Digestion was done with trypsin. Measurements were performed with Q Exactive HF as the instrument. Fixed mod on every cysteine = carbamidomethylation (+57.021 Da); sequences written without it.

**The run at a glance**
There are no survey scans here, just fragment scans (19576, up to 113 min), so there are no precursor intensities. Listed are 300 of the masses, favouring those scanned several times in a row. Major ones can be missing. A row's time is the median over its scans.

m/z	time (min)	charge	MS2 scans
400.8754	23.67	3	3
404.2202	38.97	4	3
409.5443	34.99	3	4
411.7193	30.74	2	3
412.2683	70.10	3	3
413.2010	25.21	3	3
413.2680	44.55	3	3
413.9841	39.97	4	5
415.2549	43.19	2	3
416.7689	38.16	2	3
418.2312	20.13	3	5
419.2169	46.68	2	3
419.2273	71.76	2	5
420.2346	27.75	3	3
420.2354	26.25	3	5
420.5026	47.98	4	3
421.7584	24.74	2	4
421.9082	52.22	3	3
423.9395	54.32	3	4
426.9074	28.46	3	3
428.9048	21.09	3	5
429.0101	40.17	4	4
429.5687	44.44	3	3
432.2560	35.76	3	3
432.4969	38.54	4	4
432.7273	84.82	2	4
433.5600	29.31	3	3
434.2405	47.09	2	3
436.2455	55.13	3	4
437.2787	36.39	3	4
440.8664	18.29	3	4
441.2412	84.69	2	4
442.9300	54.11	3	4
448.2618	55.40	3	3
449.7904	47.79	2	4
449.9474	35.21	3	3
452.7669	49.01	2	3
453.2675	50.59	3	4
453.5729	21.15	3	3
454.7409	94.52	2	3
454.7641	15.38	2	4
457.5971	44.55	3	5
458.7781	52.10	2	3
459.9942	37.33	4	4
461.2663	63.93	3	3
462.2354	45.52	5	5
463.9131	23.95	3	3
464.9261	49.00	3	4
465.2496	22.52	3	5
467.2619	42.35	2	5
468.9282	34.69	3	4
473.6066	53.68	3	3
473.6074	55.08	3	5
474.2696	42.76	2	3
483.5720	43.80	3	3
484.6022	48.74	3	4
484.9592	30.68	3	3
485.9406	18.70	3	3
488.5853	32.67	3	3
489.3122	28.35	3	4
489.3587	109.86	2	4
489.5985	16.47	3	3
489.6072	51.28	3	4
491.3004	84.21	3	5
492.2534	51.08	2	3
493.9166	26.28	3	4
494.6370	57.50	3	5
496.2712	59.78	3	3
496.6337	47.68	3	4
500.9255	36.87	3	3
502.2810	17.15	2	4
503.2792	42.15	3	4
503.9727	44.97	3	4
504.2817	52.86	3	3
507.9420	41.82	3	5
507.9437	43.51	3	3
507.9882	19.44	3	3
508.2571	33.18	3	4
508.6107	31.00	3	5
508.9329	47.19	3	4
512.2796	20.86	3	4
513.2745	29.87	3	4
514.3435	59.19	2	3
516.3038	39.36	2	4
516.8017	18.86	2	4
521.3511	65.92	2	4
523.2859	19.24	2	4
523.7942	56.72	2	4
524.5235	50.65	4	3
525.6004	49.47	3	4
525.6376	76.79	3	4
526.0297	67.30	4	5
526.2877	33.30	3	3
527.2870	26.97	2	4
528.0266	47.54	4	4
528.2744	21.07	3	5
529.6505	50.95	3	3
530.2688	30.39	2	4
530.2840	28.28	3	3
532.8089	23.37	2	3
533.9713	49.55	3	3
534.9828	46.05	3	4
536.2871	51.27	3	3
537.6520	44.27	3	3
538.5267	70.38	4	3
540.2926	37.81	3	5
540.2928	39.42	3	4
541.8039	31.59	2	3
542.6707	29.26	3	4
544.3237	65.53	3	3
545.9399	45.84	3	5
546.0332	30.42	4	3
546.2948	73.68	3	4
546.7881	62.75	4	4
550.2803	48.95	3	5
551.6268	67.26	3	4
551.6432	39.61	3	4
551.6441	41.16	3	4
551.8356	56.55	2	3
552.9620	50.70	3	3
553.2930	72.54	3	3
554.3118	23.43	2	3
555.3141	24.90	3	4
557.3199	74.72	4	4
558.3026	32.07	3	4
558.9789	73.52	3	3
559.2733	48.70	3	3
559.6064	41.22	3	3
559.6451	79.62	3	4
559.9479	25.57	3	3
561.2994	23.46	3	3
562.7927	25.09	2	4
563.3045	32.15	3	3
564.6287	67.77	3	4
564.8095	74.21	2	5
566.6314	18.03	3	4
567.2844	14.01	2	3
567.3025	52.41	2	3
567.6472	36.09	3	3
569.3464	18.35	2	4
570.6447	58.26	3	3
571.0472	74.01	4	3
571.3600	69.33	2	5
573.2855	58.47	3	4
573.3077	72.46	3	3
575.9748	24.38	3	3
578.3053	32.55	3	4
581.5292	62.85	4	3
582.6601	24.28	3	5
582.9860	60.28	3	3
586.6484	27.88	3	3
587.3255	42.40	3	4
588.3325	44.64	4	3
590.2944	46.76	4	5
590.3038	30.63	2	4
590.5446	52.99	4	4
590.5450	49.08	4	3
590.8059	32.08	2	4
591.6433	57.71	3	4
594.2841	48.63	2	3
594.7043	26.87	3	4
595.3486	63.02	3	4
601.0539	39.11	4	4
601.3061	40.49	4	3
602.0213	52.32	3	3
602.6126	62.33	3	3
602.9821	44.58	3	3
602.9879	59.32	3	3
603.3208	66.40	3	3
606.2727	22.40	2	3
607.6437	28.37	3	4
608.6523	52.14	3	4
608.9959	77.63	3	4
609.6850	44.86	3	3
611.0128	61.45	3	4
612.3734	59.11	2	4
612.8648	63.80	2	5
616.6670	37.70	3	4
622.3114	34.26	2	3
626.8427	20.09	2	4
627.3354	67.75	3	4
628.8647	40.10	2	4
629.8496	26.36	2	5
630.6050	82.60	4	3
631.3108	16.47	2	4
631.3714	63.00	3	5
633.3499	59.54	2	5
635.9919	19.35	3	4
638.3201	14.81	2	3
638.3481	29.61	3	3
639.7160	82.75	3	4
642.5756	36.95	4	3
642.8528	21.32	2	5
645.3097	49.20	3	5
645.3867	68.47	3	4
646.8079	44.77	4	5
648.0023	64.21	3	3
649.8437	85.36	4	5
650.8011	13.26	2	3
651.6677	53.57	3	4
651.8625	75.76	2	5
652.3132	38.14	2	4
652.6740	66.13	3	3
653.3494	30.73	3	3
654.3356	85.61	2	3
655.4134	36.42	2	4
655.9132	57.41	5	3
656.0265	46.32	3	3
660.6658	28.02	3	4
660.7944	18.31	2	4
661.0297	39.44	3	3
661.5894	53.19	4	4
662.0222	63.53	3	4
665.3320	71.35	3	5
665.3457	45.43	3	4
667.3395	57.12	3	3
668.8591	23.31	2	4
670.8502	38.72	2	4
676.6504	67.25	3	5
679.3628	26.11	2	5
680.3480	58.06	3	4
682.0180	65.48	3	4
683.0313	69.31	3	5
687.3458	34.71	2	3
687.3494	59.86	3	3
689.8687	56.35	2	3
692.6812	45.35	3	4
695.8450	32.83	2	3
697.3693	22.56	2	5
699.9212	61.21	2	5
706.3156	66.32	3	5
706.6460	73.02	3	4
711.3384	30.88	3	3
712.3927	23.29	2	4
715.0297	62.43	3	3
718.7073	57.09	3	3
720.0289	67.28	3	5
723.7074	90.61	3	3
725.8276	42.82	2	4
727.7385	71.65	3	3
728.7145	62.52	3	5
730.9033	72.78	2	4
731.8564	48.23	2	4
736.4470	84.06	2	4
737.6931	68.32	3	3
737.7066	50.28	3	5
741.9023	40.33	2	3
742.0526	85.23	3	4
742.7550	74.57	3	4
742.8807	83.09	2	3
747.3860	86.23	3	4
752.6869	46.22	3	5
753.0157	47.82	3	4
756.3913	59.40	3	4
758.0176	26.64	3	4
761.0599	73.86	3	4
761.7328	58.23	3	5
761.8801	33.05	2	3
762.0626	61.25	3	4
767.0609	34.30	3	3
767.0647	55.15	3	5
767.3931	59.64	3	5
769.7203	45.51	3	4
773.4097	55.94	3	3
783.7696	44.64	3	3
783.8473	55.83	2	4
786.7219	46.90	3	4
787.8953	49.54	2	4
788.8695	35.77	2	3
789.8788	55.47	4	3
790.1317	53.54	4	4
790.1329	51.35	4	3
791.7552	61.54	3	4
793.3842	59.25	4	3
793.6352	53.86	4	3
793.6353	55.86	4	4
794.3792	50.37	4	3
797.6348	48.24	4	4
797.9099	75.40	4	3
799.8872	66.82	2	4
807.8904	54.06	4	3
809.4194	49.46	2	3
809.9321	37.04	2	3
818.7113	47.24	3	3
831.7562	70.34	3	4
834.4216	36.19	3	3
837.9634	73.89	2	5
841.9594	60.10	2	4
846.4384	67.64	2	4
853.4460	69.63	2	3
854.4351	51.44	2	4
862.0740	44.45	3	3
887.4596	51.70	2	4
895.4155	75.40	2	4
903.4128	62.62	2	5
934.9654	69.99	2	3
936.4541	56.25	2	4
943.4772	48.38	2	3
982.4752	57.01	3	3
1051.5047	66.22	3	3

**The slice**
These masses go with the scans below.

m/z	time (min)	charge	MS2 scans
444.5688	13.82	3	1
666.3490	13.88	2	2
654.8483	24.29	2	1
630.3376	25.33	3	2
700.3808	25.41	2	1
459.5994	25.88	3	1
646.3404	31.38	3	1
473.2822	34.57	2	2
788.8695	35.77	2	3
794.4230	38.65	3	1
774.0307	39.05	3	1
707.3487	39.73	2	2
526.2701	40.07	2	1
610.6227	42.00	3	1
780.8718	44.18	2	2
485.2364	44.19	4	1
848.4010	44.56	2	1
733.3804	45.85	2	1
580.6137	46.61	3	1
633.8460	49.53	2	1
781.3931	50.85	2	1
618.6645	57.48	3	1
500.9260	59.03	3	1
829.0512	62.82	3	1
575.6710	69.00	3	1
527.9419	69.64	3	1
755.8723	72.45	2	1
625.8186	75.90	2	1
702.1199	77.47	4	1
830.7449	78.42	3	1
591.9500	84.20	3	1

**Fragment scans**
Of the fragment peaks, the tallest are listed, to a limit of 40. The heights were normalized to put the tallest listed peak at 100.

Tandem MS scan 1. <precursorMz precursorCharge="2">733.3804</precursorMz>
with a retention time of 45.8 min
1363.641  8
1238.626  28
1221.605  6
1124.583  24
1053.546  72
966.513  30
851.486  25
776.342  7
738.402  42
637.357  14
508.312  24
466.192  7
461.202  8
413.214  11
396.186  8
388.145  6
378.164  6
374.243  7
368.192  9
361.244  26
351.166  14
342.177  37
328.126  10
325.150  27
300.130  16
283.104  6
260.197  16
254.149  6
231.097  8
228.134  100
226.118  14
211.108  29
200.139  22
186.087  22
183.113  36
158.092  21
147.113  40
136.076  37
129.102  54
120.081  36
Sequences that fit:
1) LNNASDITEFTIK: 99%
Assignments: Imm-F at 120.081, y1-18 at 129.102, y1 at 147.113, NA-28 internal at 158.092, NA internal at 186.087, a2 at 200.139, b2-17 at 211.108, b2 at 228.134, TE internal at 231.097, y2 at 260.197, NNA internal at 300.130, b3-17 at 325.150, b3 at 342.177, y3 at 361.244, TEF internal at 378.164, NASD internal at 388.145, b4-17 at 396.186, b4 at 413.214, y4 at 508.312, y5 at 637.357, y6 at 738.402, y7 at 851.486, y8 at 966.513, y9 at 1053.546, y10 at 1124.583, y11-17 at 1221.605, y11 at 1238.626

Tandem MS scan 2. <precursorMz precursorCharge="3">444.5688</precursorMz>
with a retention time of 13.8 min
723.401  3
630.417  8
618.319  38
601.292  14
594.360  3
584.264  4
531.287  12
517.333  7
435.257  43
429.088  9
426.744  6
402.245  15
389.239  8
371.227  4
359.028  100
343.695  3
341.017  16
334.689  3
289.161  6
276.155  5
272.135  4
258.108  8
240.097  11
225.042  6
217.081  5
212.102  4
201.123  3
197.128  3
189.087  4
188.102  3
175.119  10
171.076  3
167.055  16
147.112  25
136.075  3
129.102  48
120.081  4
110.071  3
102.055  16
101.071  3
Sequences that fit:
1) NTKQEISEINR: 99%
Assignments: Imm-Q at 101.071, Imm-E at 102.055, y1 at 175.119, a2 at 188.102, y2-17 at 272.135, y2 at 289.161, y3 at 402.245, y4 at 531.287, b5-17 at 584.264, b5 at 601.292, y5 at 618.319

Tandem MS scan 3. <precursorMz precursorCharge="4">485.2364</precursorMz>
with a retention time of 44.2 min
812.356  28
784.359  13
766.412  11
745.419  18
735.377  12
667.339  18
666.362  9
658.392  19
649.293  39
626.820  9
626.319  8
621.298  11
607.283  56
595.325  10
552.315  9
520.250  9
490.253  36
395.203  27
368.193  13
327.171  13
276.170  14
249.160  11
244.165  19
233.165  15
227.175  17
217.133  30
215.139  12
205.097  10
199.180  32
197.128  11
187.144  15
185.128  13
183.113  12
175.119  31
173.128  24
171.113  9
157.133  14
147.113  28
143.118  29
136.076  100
Sequences that fit:
1) SREFEYFPFKPDGYR: 99%
Assignments: Imm-Y at 136.076, y1 at 175.119, FK internal at 276.170, y8^3+ at 327.171, y6^2+ at 368.193, y3 at 395.203, y8^2+ at 490.253, b4 at 520.250, y5 at 607.283, a5 at 621.298, b5 at 649.293, y6 at 735.377, a6 at 784.359, b6 at 812.356

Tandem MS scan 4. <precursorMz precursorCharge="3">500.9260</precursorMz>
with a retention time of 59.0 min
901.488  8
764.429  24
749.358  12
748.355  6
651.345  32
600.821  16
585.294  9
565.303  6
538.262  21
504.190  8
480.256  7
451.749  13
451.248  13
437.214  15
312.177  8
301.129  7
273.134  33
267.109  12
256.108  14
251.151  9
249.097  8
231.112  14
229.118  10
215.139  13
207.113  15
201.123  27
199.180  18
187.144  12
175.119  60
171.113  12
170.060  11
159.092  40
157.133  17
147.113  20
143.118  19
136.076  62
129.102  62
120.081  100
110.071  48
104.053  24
Sequences that fit:
1) NWAVEHLLTFDR: 99%
Assignments: Imm-H at 110.071, Imm-F at 120.081, AV-28 internal at 143.118, Imm-W at 159.092, AV internal at 171.113, y1 at 175.119, LT-28 internal at 187.144, VE-28 internal at 201.123, LT internal at 215.139, VE internal at 229.118, EH-18 internal at 249.097, HL internal at 251.151, EH internal at 267.109, a2 at 273.134, b2 at 301.129, y3 at 437.214, y7^2+ at 451.248, y7^2+ M+1 at 451.749, y4 at 538.262, y9^2+ at 565.303, y10^2+ at 600.821, y5 at 651.345, y6 at 764.429, y7 at 901.488

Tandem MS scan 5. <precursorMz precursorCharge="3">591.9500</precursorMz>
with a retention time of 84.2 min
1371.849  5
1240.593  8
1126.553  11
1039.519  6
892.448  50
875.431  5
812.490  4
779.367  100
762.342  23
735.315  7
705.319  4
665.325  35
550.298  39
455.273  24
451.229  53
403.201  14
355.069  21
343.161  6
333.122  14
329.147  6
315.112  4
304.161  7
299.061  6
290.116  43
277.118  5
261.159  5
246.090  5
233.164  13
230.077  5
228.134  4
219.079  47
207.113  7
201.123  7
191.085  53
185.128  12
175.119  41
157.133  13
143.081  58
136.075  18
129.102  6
Sequences that fit:
1) AMSIMNSFVNDLFER: 99%
Assignments: y1 at 175.119, b3 at 290.116, y2 at 304.161, MNS-18 internal at 315.112, VND internal at 329.147, MNS internal at 333.122, NDL internal at 343.161, b4 at 403.201, y3 at 451.229, b7 at 735.315, y7-17 at 875.431, y7 at 892.448, y8 at 1039.519, y9 at 1126.553, y10 at 1240.593

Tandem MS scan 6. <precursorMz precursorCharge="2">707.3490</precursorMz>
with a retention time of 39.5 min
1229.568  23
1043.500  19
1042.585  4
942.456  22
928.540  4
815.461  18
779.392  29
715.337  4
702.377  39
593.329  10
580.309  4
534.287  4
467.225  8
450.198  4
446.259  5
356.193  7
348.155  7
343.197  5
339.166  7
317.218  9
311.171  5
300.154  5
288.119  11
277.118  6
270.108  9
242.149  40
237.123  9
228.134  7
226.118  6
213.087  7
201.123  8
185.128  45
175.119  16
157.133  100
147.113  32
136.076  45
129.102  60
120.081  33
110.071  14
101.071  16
Sequences that fit: unknown

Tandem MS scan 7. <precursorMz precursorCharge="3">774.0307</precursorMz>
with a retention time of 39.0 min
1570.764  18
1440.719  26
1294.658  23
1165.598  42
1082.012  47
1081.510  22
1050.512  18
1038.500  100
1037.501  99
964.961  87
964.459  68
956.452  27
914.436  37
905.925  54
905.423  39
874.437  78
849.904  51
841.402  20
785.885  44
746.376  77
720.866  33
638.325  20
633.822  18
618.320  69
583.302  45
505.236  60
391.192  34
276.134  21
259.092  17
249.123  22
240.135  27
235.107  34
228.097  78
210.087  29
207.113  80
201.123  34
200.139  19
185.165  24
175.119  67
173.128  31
Sequences that fit:
1) GTSFTQEEFQKYQQLNSER: 99%
Assignments: y1 at 175.119, SF-28 internal at 207.113, b3-18 at 228.097, SF internal at 235.107, FT internal at 249.123, EE internal at 259.092, FQ internal at 276.134, y3 at 391.192, y4 at 505.236, y9^2+ at 583.302, y5 at 618.320, y10-18^2+ at 638.325, y11^2+ at 720.866, y6 at 746.376, y13-17^2+ at 841.402, y13^2+ at 849.904, y7 at 874.437, y14-17^2+ at 905.423, y14-17^2+ M+1 at 905.925, b16-18^2+ at 956.452, y15^2+ at 964.459, y15^2+ M+1 at 964.961, y8 at 1037.501, y8 M+1 at 1038.500, y17^2+ at 1081.510, y17^2+ M+1 at 1082.012, y9 at 1165.598, y11 at 1440.719

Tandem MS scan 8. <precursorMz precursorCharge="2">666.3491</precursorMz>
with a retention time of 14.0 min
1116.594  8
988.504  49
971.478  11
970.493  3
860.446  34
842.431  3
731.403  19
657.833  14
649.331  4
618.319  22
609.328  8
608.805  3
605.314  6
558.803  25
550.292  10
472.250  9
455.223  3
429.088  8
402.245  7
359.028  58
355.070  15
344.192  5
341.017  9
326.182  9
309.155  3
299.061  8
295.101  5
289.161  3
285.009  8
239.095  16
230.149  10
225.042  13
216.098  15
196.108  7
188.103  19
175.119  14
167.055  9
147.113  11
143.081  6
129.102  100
Same neutral mass as scan 2, in a different charge state and at about the same time. Shared peaks include that scan's y1, y2, y3 and y5.
Sequences that fit:
1) NTKQEISEINR: 99%
Assignments: y1 at 175.119, a2 at 188.103, b2 at 216.098, TK internal at 230.149, y2 at 289.161, b3-18 at 326.182, b3 at 344.192, y3 at 402.245, b4-17 at 455.223, b4 at 472.250, y9-17^2+ at 550.292, y9^2+ at 558.803, y10^2+ at 609.328, y5 at 618.319, prec-17^2+ at 657.833, y6 at 731.403, y7-18 at 842.431, y7 at 860.446, y8-18 at 970.493, y8-17 at 971.478, y8 at 988.504, y9 at 1116.594

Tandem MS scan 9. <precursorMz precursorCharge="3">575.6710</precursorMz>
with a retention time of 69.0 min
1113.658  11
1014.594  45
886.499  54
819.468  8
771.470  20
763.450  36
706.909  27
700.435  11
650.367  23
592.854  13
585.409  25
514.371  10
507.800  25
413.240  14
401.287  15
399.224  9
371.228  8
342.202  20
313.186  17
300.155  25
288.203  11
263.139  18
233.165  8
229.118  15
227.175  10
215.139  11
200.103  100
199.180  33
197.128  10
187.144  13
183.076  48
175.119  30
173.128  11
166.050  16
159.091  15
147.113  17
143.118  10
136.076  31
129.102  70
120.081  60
Sequences that fit:
1) AQLLDAVKDADALIIR: 99%
Assignments: y1 at 175.119, b2-17 at 183.076, LL-28 internal at 199.180, b2 at 200.103, LL internal at 227.175, LD internal at 229.118, y2 at 288.203, LDA internal at 300.155, b3 at 313.186, LLD internal at 342.202, LDAV internal at 399.224, y3 at 401.287, LLDA internal at 413.240, y9^2+ at 507.800, y4 at 514.371, y5 at 585.409, y11^2+ at 592.854, y12^2+ at 650.367, y6 at 700.435, y13^2+ at 706.909, y14^2+ at 763.450, y7 at 771.470, y8 at 886.499, y9 at 1014.594, y10 at 1113.658

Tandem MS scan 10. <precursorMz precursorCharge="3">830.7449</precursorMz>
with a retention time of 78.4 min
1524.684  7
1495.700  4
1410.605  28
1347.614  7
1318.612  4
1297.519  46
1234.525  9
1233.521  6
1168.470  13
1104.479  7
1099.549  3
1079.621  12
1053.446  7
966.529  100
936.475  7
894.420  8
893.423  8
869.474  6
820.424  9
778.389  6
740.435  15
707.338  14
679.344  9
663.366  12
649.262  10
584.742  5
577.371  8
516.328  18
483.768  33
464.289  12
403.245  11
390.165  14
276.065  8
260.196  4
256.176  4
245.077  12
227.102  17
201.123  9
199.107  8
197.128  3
Sequences that fit:
1) RVFIM(ox)DN(deam)CEELIPEYLGFVK as its M+1 isotope: 50%
Assignments: y3^2+ at 197.128, b2 at 256.176, b3 at 403.245, b4 at 516.328, b5 at 663.366, b6 at 778.389, b7 at 893.423, b7 M+1 at 894.420, b8 at 1053.446

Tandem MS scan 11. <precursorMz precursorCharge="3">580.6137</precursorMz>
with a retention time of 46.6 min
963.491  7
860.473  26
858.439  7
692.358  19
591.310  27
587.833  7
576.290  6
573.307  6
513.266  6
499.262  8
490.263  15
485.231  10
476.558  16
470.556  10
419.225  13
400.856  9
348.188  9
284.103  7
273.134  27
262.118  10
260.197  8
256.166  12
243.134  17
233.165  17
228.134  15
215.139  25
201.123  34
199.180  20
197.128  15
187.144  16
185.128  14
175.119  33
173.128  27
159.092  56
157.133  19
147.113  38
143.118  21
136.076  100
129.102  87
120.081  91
Sequences that fit: no confident match

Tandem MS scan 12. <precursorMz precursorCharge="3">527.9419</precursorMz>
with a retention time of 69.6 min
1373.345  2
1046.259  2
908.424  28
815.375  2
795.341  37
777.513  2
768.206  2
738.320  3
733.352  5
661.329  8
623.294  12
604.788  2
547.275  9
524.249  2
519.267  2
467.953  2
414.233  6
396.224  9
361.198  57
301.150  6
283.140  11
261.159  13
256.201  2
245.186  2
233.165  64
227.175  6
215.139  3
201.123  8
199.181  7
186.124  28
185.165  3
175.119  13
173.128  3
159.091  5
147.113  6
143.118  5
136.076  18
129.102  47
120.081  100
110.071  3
Sequences that fit:
1) FILDGKIGDFDWR: 99%
Assignments: Imm-F at 120.081, Imm-W at 159.091, y1 at 175.119, GK internal at 186.124, IL-28 internal at 199.181, IL internal at 227.175, a2 at 233.165, b2 at 261.159, DGK internal at 301.150, y2 at 361.198, b8-17^2+ at 414.233, y9^2+ at 547.275, y10^2+ at 604.788, y4 at 623.294, y11^2+ at 661.329, y5 at 738.320, y6 at 795.341, y7 at 908.424

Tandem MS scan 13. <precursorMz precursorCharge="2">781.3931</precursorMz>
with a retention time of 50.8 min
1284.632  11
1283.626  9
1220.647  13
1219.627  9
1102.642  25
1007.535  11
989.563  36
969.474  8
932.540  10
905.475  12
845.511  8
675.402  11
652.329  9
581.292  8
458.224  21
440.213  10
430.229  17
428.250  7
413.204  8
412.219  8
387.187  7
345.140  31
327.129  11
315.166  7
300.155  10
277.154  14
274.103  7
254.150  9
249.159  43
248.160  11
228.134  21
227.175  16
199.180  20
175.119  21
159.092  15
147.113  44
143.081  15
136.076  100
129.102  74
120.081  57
Sequences that fit:
1) IYSGGLGM(ox)LAGDYVK as its M+2 isotope: 75%
Assignments: y1-18 at 129.102, Imm-Y at 136.076, y1 at 147.113, GGL internal at 228.134, a2 at 249.159, b2 at 277.154, SGGL internal at 315.166, y5 at 581.292, y6 at 652.329, y9-64 at 905.475, y9 at 969.474, y13-64 at 1219.627, y13 at 1283.626, y13 M+1 at 1284.632

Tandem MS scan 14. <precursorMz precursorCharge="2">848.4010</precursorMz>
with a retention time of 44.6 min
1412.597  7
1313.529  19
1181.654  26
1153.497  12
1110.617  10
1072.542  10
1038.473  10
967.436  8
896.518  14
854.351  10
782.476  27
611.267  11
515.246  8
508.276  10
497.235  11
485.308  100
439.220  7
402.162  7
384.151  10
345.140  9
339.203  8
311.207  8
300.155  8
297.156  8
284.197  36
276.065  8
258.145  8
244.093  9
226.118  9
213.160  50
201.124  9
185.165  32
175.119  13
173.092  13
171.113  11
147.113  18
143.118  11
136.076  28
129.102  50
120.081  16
Sequences that fit:
1) VLAVCDALNEGDYEK: 99%
Assignments: y1-18 at 129.102, Imm-Y at 136.076, y1 at 147.113, a2 at 185.165, b2 at 213.160, y2-18 at 258.145, b3 at 284.197, DAL internal at 300.155, y3 at 439.220, y5 at 611.267, y7 at 854.351, y8 at 967.436, y9 at 1038.473, y10 at 1153.497, y11 at 1313.529, y12 at 1412.597

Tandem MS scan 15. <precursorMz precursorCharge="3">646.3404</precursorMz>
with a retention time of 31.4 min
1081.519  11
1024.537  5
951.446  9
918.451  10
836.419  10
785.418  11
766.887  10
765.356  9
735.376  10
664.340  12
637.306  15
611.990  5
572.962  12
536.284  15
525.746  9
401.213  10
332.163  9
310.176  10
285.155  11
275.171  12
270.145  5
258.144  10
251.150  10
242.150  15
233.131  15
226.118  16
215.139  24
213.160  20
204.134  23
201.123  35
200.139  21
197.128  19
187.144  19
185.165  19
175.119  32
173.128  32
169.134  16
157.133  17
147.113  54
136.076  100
Sequences that fit:
1) M(ox)LAHLLKYDTAQGGFAGK: 98%
Assignments: Imm-Y at 136.076, y1 at 147.113, b2-64 at 197.128, y2 at 204.134, a2 at 233.131, y3-17 at 258.144, y3 at 275.171, b3 at 332.163, y6 at 536.284, y7 at 664.340, y8 at 735.376, y9 at 836.419, y10 at 951.446

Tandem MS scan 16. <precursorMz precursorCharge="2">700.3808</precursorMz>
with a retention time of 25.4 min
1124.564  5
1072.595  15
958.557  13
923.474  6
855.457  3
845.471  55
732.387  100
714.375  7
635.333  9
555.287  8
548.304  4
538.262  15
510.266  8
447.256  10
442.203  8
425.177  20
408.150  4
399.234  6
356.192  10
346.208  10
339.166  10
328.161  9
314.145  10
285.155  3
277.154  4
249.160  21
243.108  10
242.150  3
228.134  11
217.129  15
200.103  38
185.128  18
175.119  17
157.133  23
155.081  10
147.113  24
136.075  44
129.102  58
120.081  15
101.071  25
Sequences that fit:
1) GAAQNIIPASTGATK: 99%
Assignments: a2 at 101.071, y1-18 at 129.102, y1 at 147.113, b3 at 200.103, NI internal at 228.134, QN internal at 243.108, AQN internal at 314.145, b4 at 328.161, QNI internal at 356.192, b5-17 at 425.177, b5 at 442.203, b6-17 at 538.262, b6 at 555.287, y7 at 635.333, y8-18 at 714.375, y8 at 732.387, y9 at 845.471, y10 at 958.557, y11 at 1072.595

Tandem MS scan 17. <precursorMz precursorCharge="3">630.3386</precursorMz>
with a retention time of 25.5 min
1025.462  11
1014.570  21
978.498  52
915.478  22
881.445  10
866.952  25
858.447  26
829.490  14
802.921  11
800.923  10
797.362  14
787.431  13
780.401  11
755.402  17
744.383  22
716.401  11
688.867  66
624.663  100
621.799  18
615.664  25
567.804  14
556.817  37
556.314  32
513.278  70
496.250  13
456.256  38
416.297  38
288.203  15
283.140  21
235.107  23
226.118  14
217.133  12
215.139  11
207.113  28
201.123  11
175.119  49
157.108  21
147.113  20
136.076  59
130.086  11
Sequences that fit:
1) RQLDIERPTYTNLNR: 99%
Assignments: Imm-Y at 136.076, y1-18 at 157.108, y1 at 175.119, b7^2+ at 456.256, b4-17 at 496.250, b4 at 513.278, y9^2+ at 567.804, prec-17^3+ at 624.663, y11^2+ at 688.867, b12^2+ at 744.383, b6 at 755.402, y6 at 780.401, b13^2+ at 800.923, y13^2+ at 802.921, y14-17^2+ at 858.447, y14^2+ at 866.952, y7 at 881.445, y8 at 978.498
Looks chimeric with: FPGQLNADLRK (2+, m/z 629.85): y1 at 147.113, y3 at 416.297, y6 at 716.401, y7 at 829.490, y9 at 1014.570

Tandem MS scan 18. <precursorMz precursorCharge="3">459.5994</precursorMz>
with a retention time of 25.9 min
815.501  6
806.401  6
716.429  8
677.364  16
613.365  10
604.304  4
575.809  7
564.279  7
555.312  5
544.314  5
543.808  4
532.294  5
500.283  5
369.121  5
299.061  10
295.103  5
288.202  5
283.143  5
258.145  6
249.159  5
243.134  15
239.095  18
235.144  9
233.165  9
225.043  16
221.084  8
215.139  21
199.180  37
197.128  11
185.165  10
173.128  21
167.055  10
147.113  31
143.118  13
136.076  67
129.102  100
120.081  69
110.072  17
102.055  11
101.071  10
Sequences that fit:
1) LLSTM(ox)VAQKLEK: 90%
Assignments: Imm-Q at 101.071, Imm-E at 102.055, y1-18 at 129.102, y1 at 147.113, a2 at 199.180, y2-18 at 258.145, y9^2+ at 532.294, y10-64^2+ at 543.808, y10^2+ at 575.809, y6 at 716.429, y7 at 815.501

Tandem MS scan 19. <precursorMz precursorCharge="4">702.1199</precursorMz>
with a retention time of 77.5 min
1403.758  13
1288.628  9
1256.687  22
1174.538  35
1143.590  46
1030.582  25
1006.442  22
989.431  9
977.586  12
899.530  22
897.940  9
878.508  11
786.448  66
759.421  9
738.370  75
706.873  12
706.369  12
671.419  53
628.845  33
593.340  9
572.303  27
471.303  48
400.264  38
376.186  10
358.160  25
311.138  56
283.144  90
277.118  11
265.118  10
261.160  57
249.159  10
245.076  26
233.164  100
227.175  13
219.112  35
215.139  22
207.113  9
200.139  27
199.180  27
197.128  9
Sequences that fit:
1) AFEEAEKNSPAIIFIDEIDSIAPKR as its M+2 isotope: 90%
Assignments: II-28 internal at 199.180, b2 at 219.112, II internal at 227.175, IF-28 internal at 233.164, DE internal at 245.076, IF internal at 261.160, FE internal at 277.118, IDE internal at 358.160, FID internal at 376.186, y3 at 400.264, y4 at 471.303, y10^2+ at 572.303, y11^2+ at 628.845, y6 at 671.419, y7 at 786.448, y8 at 899.530, b9 at 1006.442, y10 at 1143.590, b11 at 1174.538, y11 at 1256.687, y12 at 1403.758

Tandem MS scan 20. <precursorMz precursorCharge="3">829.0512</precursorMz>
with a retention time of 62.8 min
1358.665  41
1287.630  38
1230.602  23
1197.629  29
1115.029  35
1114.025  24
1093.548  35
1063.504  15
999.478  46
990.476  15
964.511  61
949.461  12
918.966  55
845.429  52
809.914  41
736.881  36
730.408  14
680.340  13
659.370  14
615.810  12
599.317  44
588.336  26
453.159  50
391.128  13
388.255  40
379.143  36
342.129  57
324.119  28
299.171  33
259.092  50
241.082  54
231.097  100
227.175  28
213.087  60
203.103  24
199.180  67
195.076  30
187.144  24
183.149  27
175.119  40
Sequences that fit:
1) EETECFAFLAGHESFAAAEGAIK: 99%
Assignments: a2 at 231.097, b2-18 at 241.082, b2 at 259.092, b3-18 at 342.129, CFA internal at 379.143, y4 at 388.255, TEC internal at 391.128, y6 at 588.336, y12^2+ at 615.810, y7 at 659.370, y8 at 730.408, y16^2+ at 809.914, y17^2+ at 845.429, y18^2+ at 918.966, y10 at 964.511, y19-17^2+ at 990.476, y20^2+ at 1063.504, y11 at 1093.548, y21^2+ at 1114.025, y12 at 1230.602, y13 at 1287.630, y14 at 1358.665

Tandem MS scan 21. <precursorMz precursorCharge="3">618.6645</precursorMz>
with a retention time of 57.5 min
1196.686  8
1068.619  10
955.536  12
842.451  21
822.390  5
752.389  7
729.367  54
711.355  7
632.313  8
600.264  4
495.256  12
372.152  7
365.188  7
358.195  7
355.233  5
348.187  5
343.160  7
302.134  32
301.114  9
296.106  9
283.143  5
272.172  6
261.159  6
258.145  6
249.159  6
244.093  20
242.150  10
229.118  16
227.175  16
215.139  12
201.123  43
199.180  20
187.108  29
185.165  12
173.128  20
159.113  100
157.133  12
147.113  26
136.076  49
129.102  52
Sequences that fit:
1) SVDINEGALLLPHFNSK: 99%
Assignments: y1-18 at 129.102, y1 at 147.113, a2 at 159.113, b2 at 187.108, LL-28 internal at 199.180, DI-28 internal at 201.123, LL internal at 227.175, DI internal at 229.118, GAL internal at 242.150, NE internal at 244.093, NEG internal at 301.114, b3 at 302.134, DIN internal at 343.160, y3 at 348.187, GALL internal at 355.233, y6^2+ at 365.188, NEGA internal at 372.152, y4 at 495.256, y5 at 632.313, y6-18 at 711.355, y6 at 729.367, y7 at 842.451, y8 at 955.536, y9 at 1068.619, y11 at 1196.686

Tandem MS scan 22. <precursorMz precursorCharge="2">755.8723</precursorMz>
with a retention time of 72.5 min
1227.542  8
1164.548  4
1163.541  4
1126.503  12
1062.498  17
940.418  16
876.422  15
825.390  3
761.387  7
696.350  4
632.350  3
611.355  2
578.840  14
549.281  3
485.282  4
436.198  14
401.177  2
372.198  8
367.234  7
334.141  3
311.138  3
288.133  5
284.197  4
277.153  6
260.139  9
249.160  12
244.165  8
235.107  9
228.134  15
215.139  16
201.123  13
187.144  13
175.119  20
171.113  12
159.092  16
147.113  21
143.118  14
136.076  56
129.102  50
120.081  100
Sequences that fit:
1) LGITWDEFIGM(ox)GR: 99%
Assignments: Imm-F at 120.081, a2 at 143.118, Imm-W at 159.092, b2 at 171.113, y1 at 175.119, IT-28 internal at 187.144, IT internal at 215.139, TW-28 internal at 260.139, b3 at 284.197, TW internal at 288.133, b4-18 at 367.234, y4-64 at 372.198, y4 at 436.198, y5-64 at 485.282, y5 at 549.281, y6-64 at 632.350, y6 at 696.350, y7 at 825.390, y8-64 at 876.422, y8 at 940.418, y9-64 at 1062.498, y9 at 1126.503, y10-64 at 1163.541, y10-64 M+1 at 1164.548, y10 at 1227.542

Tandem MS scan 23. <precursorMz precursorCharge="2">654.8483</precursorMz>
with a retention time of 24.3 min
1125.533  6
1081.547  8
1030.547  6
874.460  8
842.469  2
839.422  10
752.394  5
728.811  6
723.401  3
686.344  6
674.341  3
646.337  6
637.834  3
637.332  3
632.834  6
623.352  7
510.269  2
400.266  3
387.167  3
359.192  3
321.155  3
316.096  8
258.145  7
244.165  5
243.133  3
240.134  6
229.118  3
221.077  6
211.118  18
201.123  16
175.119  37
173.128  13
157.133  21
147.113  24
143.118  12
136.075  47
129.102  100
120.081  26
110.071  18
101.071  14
Sequences that fit:
1) ARLESEIATYR: 99%
Assignments: Imm-Y at 136.075, y1 at 175.119, b2-17 at 211.118, y2-17 at 321.155, y4 at 510.269, y5 at 623.352, prec-17^2+ at 646.337, b6 at 686.344, y6 at 752.394, y7 at 839.422, y9 at 1081.547

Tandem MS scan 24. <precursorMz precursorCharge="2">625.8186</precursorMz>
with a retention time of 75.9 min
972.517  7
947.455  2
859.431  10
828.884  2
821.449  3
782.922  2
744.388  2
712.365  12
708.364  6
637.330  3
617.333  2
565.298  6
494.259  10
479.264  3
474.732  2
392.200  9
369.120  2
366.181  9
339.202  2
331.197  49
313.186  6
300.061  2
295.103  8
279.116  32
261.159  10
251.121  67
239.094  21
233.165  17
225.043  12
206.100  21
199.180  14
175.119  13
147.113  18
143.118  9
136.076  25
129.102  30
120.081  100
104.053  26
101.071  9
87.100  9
Sequences that fit:
1) MFLFFAYPSK: 99%
Assignments: Imm-M at 104.053, Imm-F at 120.081, y1-18 at 129.102, Imm-Y at 136.076, y1 at 147.113, FL-28 internal at 233.165, a2 at 251.121, FL internal at 261.159, b2 at 279.116, y3-18 at 313.186, y3 at 331.197, FFA internal at 366.181, b3 at 392.200, LFFA internal at 479.264, y4 at 494.259, y5 at 565.298, y6 at 712.365, y7 at 859.431, y8 at 972.517

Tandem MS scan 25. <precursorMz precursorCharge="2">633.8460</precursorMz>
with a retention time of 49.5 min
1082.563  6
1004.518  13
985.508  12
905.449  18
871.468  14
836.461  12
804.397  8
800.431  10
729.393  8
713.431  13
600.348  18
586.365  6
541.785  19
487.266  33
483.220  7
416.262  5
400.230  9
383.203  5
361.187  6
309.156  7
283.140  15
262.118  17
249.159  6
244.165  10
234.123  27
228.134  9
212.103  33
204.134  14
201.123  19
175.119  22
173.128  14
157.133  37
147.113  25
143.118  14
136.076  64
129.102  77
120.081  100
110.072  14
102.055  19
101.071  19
Sequences that fit:
1) AIPNAAELPWGK: 99%
Assignments: Imm-E at 102.055, y1-18 at 129.102, y1 at 147.113, a2 at 157.133, y2 at 204.134, PNA internal at 283.140, PNAAE internal at 483.220, y4 at 487.266, y10^2+ at 541.785, y5 at 600.348, y6 at 729.393, y7 at 800.431, y8 at 871.468, y9 at 985.508, y10 at 1082.563

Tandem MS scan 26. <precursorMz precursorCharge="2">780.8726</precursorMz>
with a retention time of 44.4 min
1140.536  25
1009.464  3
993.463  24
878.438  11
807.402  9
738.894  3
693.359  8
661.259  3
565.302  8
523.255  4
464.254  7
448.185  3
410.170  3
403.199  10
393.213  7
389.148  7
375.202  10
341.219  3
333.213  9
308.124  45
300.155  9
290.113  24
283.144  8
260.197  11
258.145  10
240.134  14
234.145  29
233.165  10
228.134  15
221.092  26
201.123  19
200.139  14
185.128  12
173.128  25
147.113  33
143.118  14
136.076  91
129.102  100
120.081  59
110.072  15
Sequences that fit:
1) YGSLFDANQTMVSK: 99%
Assignments: Imm-F at 120.081, y1-18 at 129.102, Imm-Y at 136.076, y1 at 147.113, SL-28 internal at 173.128, SL internal at 201.123, b2 at 221.092, y2 at 234.145, GSL-18 internal at 240.134, GSL internal at 258.145, b3-18 at 290.113, b3 at 308.124, y3 at 333.213, b4-18 at 403.199, FDAN internal at 448.185, y4 at 464.254, y5 at 565.302, y6 at 693.359, y7 at 807.402, y8 at 878.438, y9 at 993.463, y10 at 1140.536

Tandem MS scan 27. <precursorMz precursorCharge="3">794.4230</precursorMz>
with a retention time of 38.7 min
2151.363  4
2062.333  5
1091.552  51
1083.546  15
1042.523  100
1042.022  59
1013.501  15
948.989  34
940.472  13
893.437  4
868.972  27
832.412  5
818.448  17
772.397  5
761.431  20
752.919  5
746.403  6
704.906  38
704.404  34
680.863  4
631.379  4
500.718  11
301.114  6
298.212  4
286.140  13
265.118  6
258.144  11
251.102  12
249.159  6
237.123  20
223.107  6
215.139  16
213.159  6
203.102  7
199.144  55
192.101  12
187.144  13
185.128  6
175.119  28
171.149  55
Sequences that fit:
1) VVVGECTNNPESISLTVLHRR as its M+1 isotope: 90%
Assignments: a2 at 171.149, y1 at 175.119, LT-28 internal at 187.144, b2 at 199.144, VL internal at 213.159, LT internal at 215.139, VGE internal at 286.140, b3 at 298.212, y12^2+ at 704.404, y12^2+ M+1 at 704.906, y13-17^2+ at 752.919, y13^2+ at 761.431, y14^2+ at 818.448, y15^2+ at 868.972, y16-17^2+ at 940.472, y16^2+ at 948.989, y17^2+ at 1013.501, y18^2+ at 1042.022, y18^2+ M+1 at 1042.523, y19^2+ at 1091.552

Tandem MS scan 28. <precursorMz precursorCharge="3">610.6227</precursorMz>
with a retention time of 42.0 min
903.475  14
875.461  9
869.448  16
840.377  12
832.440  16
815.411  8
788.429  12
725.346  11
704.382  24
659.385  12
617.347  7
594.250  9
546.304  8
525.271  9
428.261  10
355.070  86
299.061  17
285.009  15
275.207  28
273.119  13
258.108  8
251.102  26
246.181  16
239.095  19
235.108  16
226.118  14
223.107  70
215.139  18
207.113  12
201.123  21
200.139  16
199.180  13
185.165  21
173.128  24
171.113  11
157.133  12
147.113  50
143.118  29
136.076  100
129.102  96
Sequences that fit:
1) SYASNAADFAQTEEVVK: 99%
Assignments: y1-18 at 129.102, Imm-Y at 136.076, y1 at 147.113, y3^2+ at 173.128, a2 at 223.107, y2 at 246.181, b2 at 251.102, AAD internal at 258.108, ASN internal at 273.119, b6 at 594.250, y6 at 704.382, y7-17 at 815.411, y7 at 832.440, y8 at 903.475

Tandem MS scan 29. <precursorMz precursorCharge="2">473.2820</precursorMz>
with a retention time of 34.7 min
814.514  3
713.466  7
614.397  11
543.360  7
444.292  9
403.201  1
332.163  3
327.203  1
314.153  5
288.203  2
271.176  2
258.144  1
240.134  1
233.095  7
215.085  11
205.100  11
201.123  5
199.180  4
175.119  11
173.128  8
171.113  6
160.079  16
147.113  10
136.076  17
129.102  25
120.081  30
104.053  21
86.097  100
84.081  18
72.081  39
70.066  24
Sequences that fit:
1) MSLVAGVIR: 75%
2) MSLAVGVIR: 10%
Assignments under the best match: Imm-V at 72.081, Imm-L/I at 86.097, Imm-M at 104.053, VA internal at 171.113, SL-28 internal at 173.128, y1 at 175.119, SL internal at 201.123, y2-17 at 271.176, y2 at 288.203, b3-18 at 314.153, VAGV internal at 327.203, b3 at 332.163, y4 at 444.292, y6 at 614.397, y8 at 814.514

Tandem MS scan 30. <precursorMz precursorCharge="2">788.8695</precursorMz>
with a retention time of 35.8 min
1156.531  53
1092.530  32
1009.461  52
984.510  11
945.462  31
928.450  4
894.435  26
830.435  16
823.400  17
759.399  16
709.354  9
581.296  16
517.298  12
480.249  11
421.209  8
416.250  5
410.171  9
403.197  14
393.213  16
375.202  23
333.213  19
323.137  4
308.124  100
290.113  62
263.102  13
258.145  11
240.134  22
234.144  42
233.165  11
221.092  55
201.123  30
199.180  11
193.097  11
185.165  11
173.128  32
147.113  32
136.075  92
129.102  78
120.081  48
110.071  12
Relative to scan 26, this peptide measures about 15.99 Da heavier. Shared peaks include that scan's b2, b3, y1, y2 and y3. Shifted by that mass: scan 26's y4 to 480.249, y5 to 581.296, y6 to 709.354, y7 to 823.400, y8 to 894.435.
Sequences that fit:
1) YGSLFDANQTM(ox)VSK: 99%
Assignments: Imm-F at 120.081, y1-18 at 129.102, Imm-Y at 136.075, y1 at 147.113, SL-28 internal at 173.128, a2 at 193.097, SL internal at 201.123, b2 at 221.092, y2 at 234.144, GSL-18 internal at 240.134, GSL internal at 258.145, FD internal at 263.102, b3-18 at 290.113, b3 at 308.124, y3 at 333.213, a4 at 393.213, b4-18 at 403.197, y4-64 at 416.250, b4 at 421.209, y4 at 480.249, y5-64 at 517.298, y5 at 581.296, y6 at 709.354, y7-64 at 759.399, y7 at 823.400, y8-64 at 830.435, y8 at 894.435, y9-64 at 945.462, y9 at 1009.461, y10-64 at 1092.530, y10 at 1156.531

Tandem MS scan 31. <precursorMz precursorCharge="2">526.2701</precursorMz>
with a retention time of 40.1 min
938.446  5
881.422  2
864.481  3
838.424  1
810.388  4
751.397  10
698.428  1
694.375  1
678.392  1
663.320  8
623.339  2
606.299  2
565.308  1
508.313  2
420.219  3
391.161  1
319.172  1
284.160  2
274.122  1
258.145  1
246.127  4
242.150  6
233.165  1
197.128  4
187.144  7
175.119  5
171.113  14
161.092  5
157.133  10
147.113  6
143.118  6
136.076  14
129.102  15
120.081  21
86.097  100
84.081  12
Sequences that fit:
1) IGAFGWTGSR: 99%
Assignments: Imm-L/I at 86.097, Imm-F at 120.081, a2 at 143.118, b2 at 171.113, y1 at 175.119, b3 at 242.150, y3 at 319.172, y4 at 420.219, y5 at 606.299, y6 at 663.320, y7 at 810.388, y8 at 881.422, y9 at 938.446

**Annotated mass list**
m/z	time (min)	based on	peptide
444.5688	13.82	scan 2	NTKQEISEINR
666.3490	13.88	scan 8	NTKQEISEINR
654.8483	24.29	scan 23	ARLESEIATYR
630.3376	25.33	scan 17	RQLDIERPTYTNLNR
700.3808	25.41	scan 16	GAAQNIIPASTGATK
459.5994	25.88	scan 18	LLSTM(ox)VAQKLEK
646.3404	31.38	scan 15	M(ox)LAHLLKYDTAQGGFAGK
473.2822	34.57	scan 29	MSLVAGVIR (uncertain)
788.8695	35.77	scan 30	YGSLFDANQTM(ox)VSK
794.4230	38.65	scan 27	VVVGECTNNPESISLTVLHRR as its M+1 isotope
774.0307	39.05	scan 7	GTSFTQEEFQKYQQLNSER
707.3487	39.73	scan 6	unlabelled
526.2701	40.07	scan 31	IGAFGWTGSR
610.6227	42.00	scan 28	SYASNAADFAQTEEVVK
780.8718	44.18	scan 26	YGSLFDANQTMVSK
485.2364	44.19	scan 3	SREFEYFPFKPDGYR
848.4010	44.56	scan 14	VLAVCDALNEGDYEK
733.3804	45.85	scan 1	LNNASDITEFTIK
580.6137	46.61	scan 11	unlabelled
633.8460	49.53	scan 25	AIPNAAELPWGK
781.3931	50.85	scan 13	IYSGGLGM(ox)LAGDYVK as its M+2 isotope (uncertain)
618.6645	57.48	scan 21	SVDINEGALLLPHFNSK
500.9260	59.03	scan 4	NWAVEHLLTFDR
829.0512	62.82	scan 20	EETECFAFLAGHESFAAAEGAIK
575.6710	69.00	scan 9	AQLLDAVKDADALIIR
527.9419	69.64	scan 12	FILDGKIGDFDWR
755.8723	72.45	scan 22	LGITWDEFIGM(ox)GR
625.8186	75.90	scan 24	MFLFFAYPSK
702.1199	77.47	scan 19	AFEEAEKNSPAIIFIDEIDSIAPKR as its M+2 isotope
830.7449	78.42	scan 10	RVFIM(ox)DN(deam)CEELIPEYLGFVK as its M+1 isotope (only a guess)
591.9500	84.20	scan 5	AMSIMNSFVNDLFER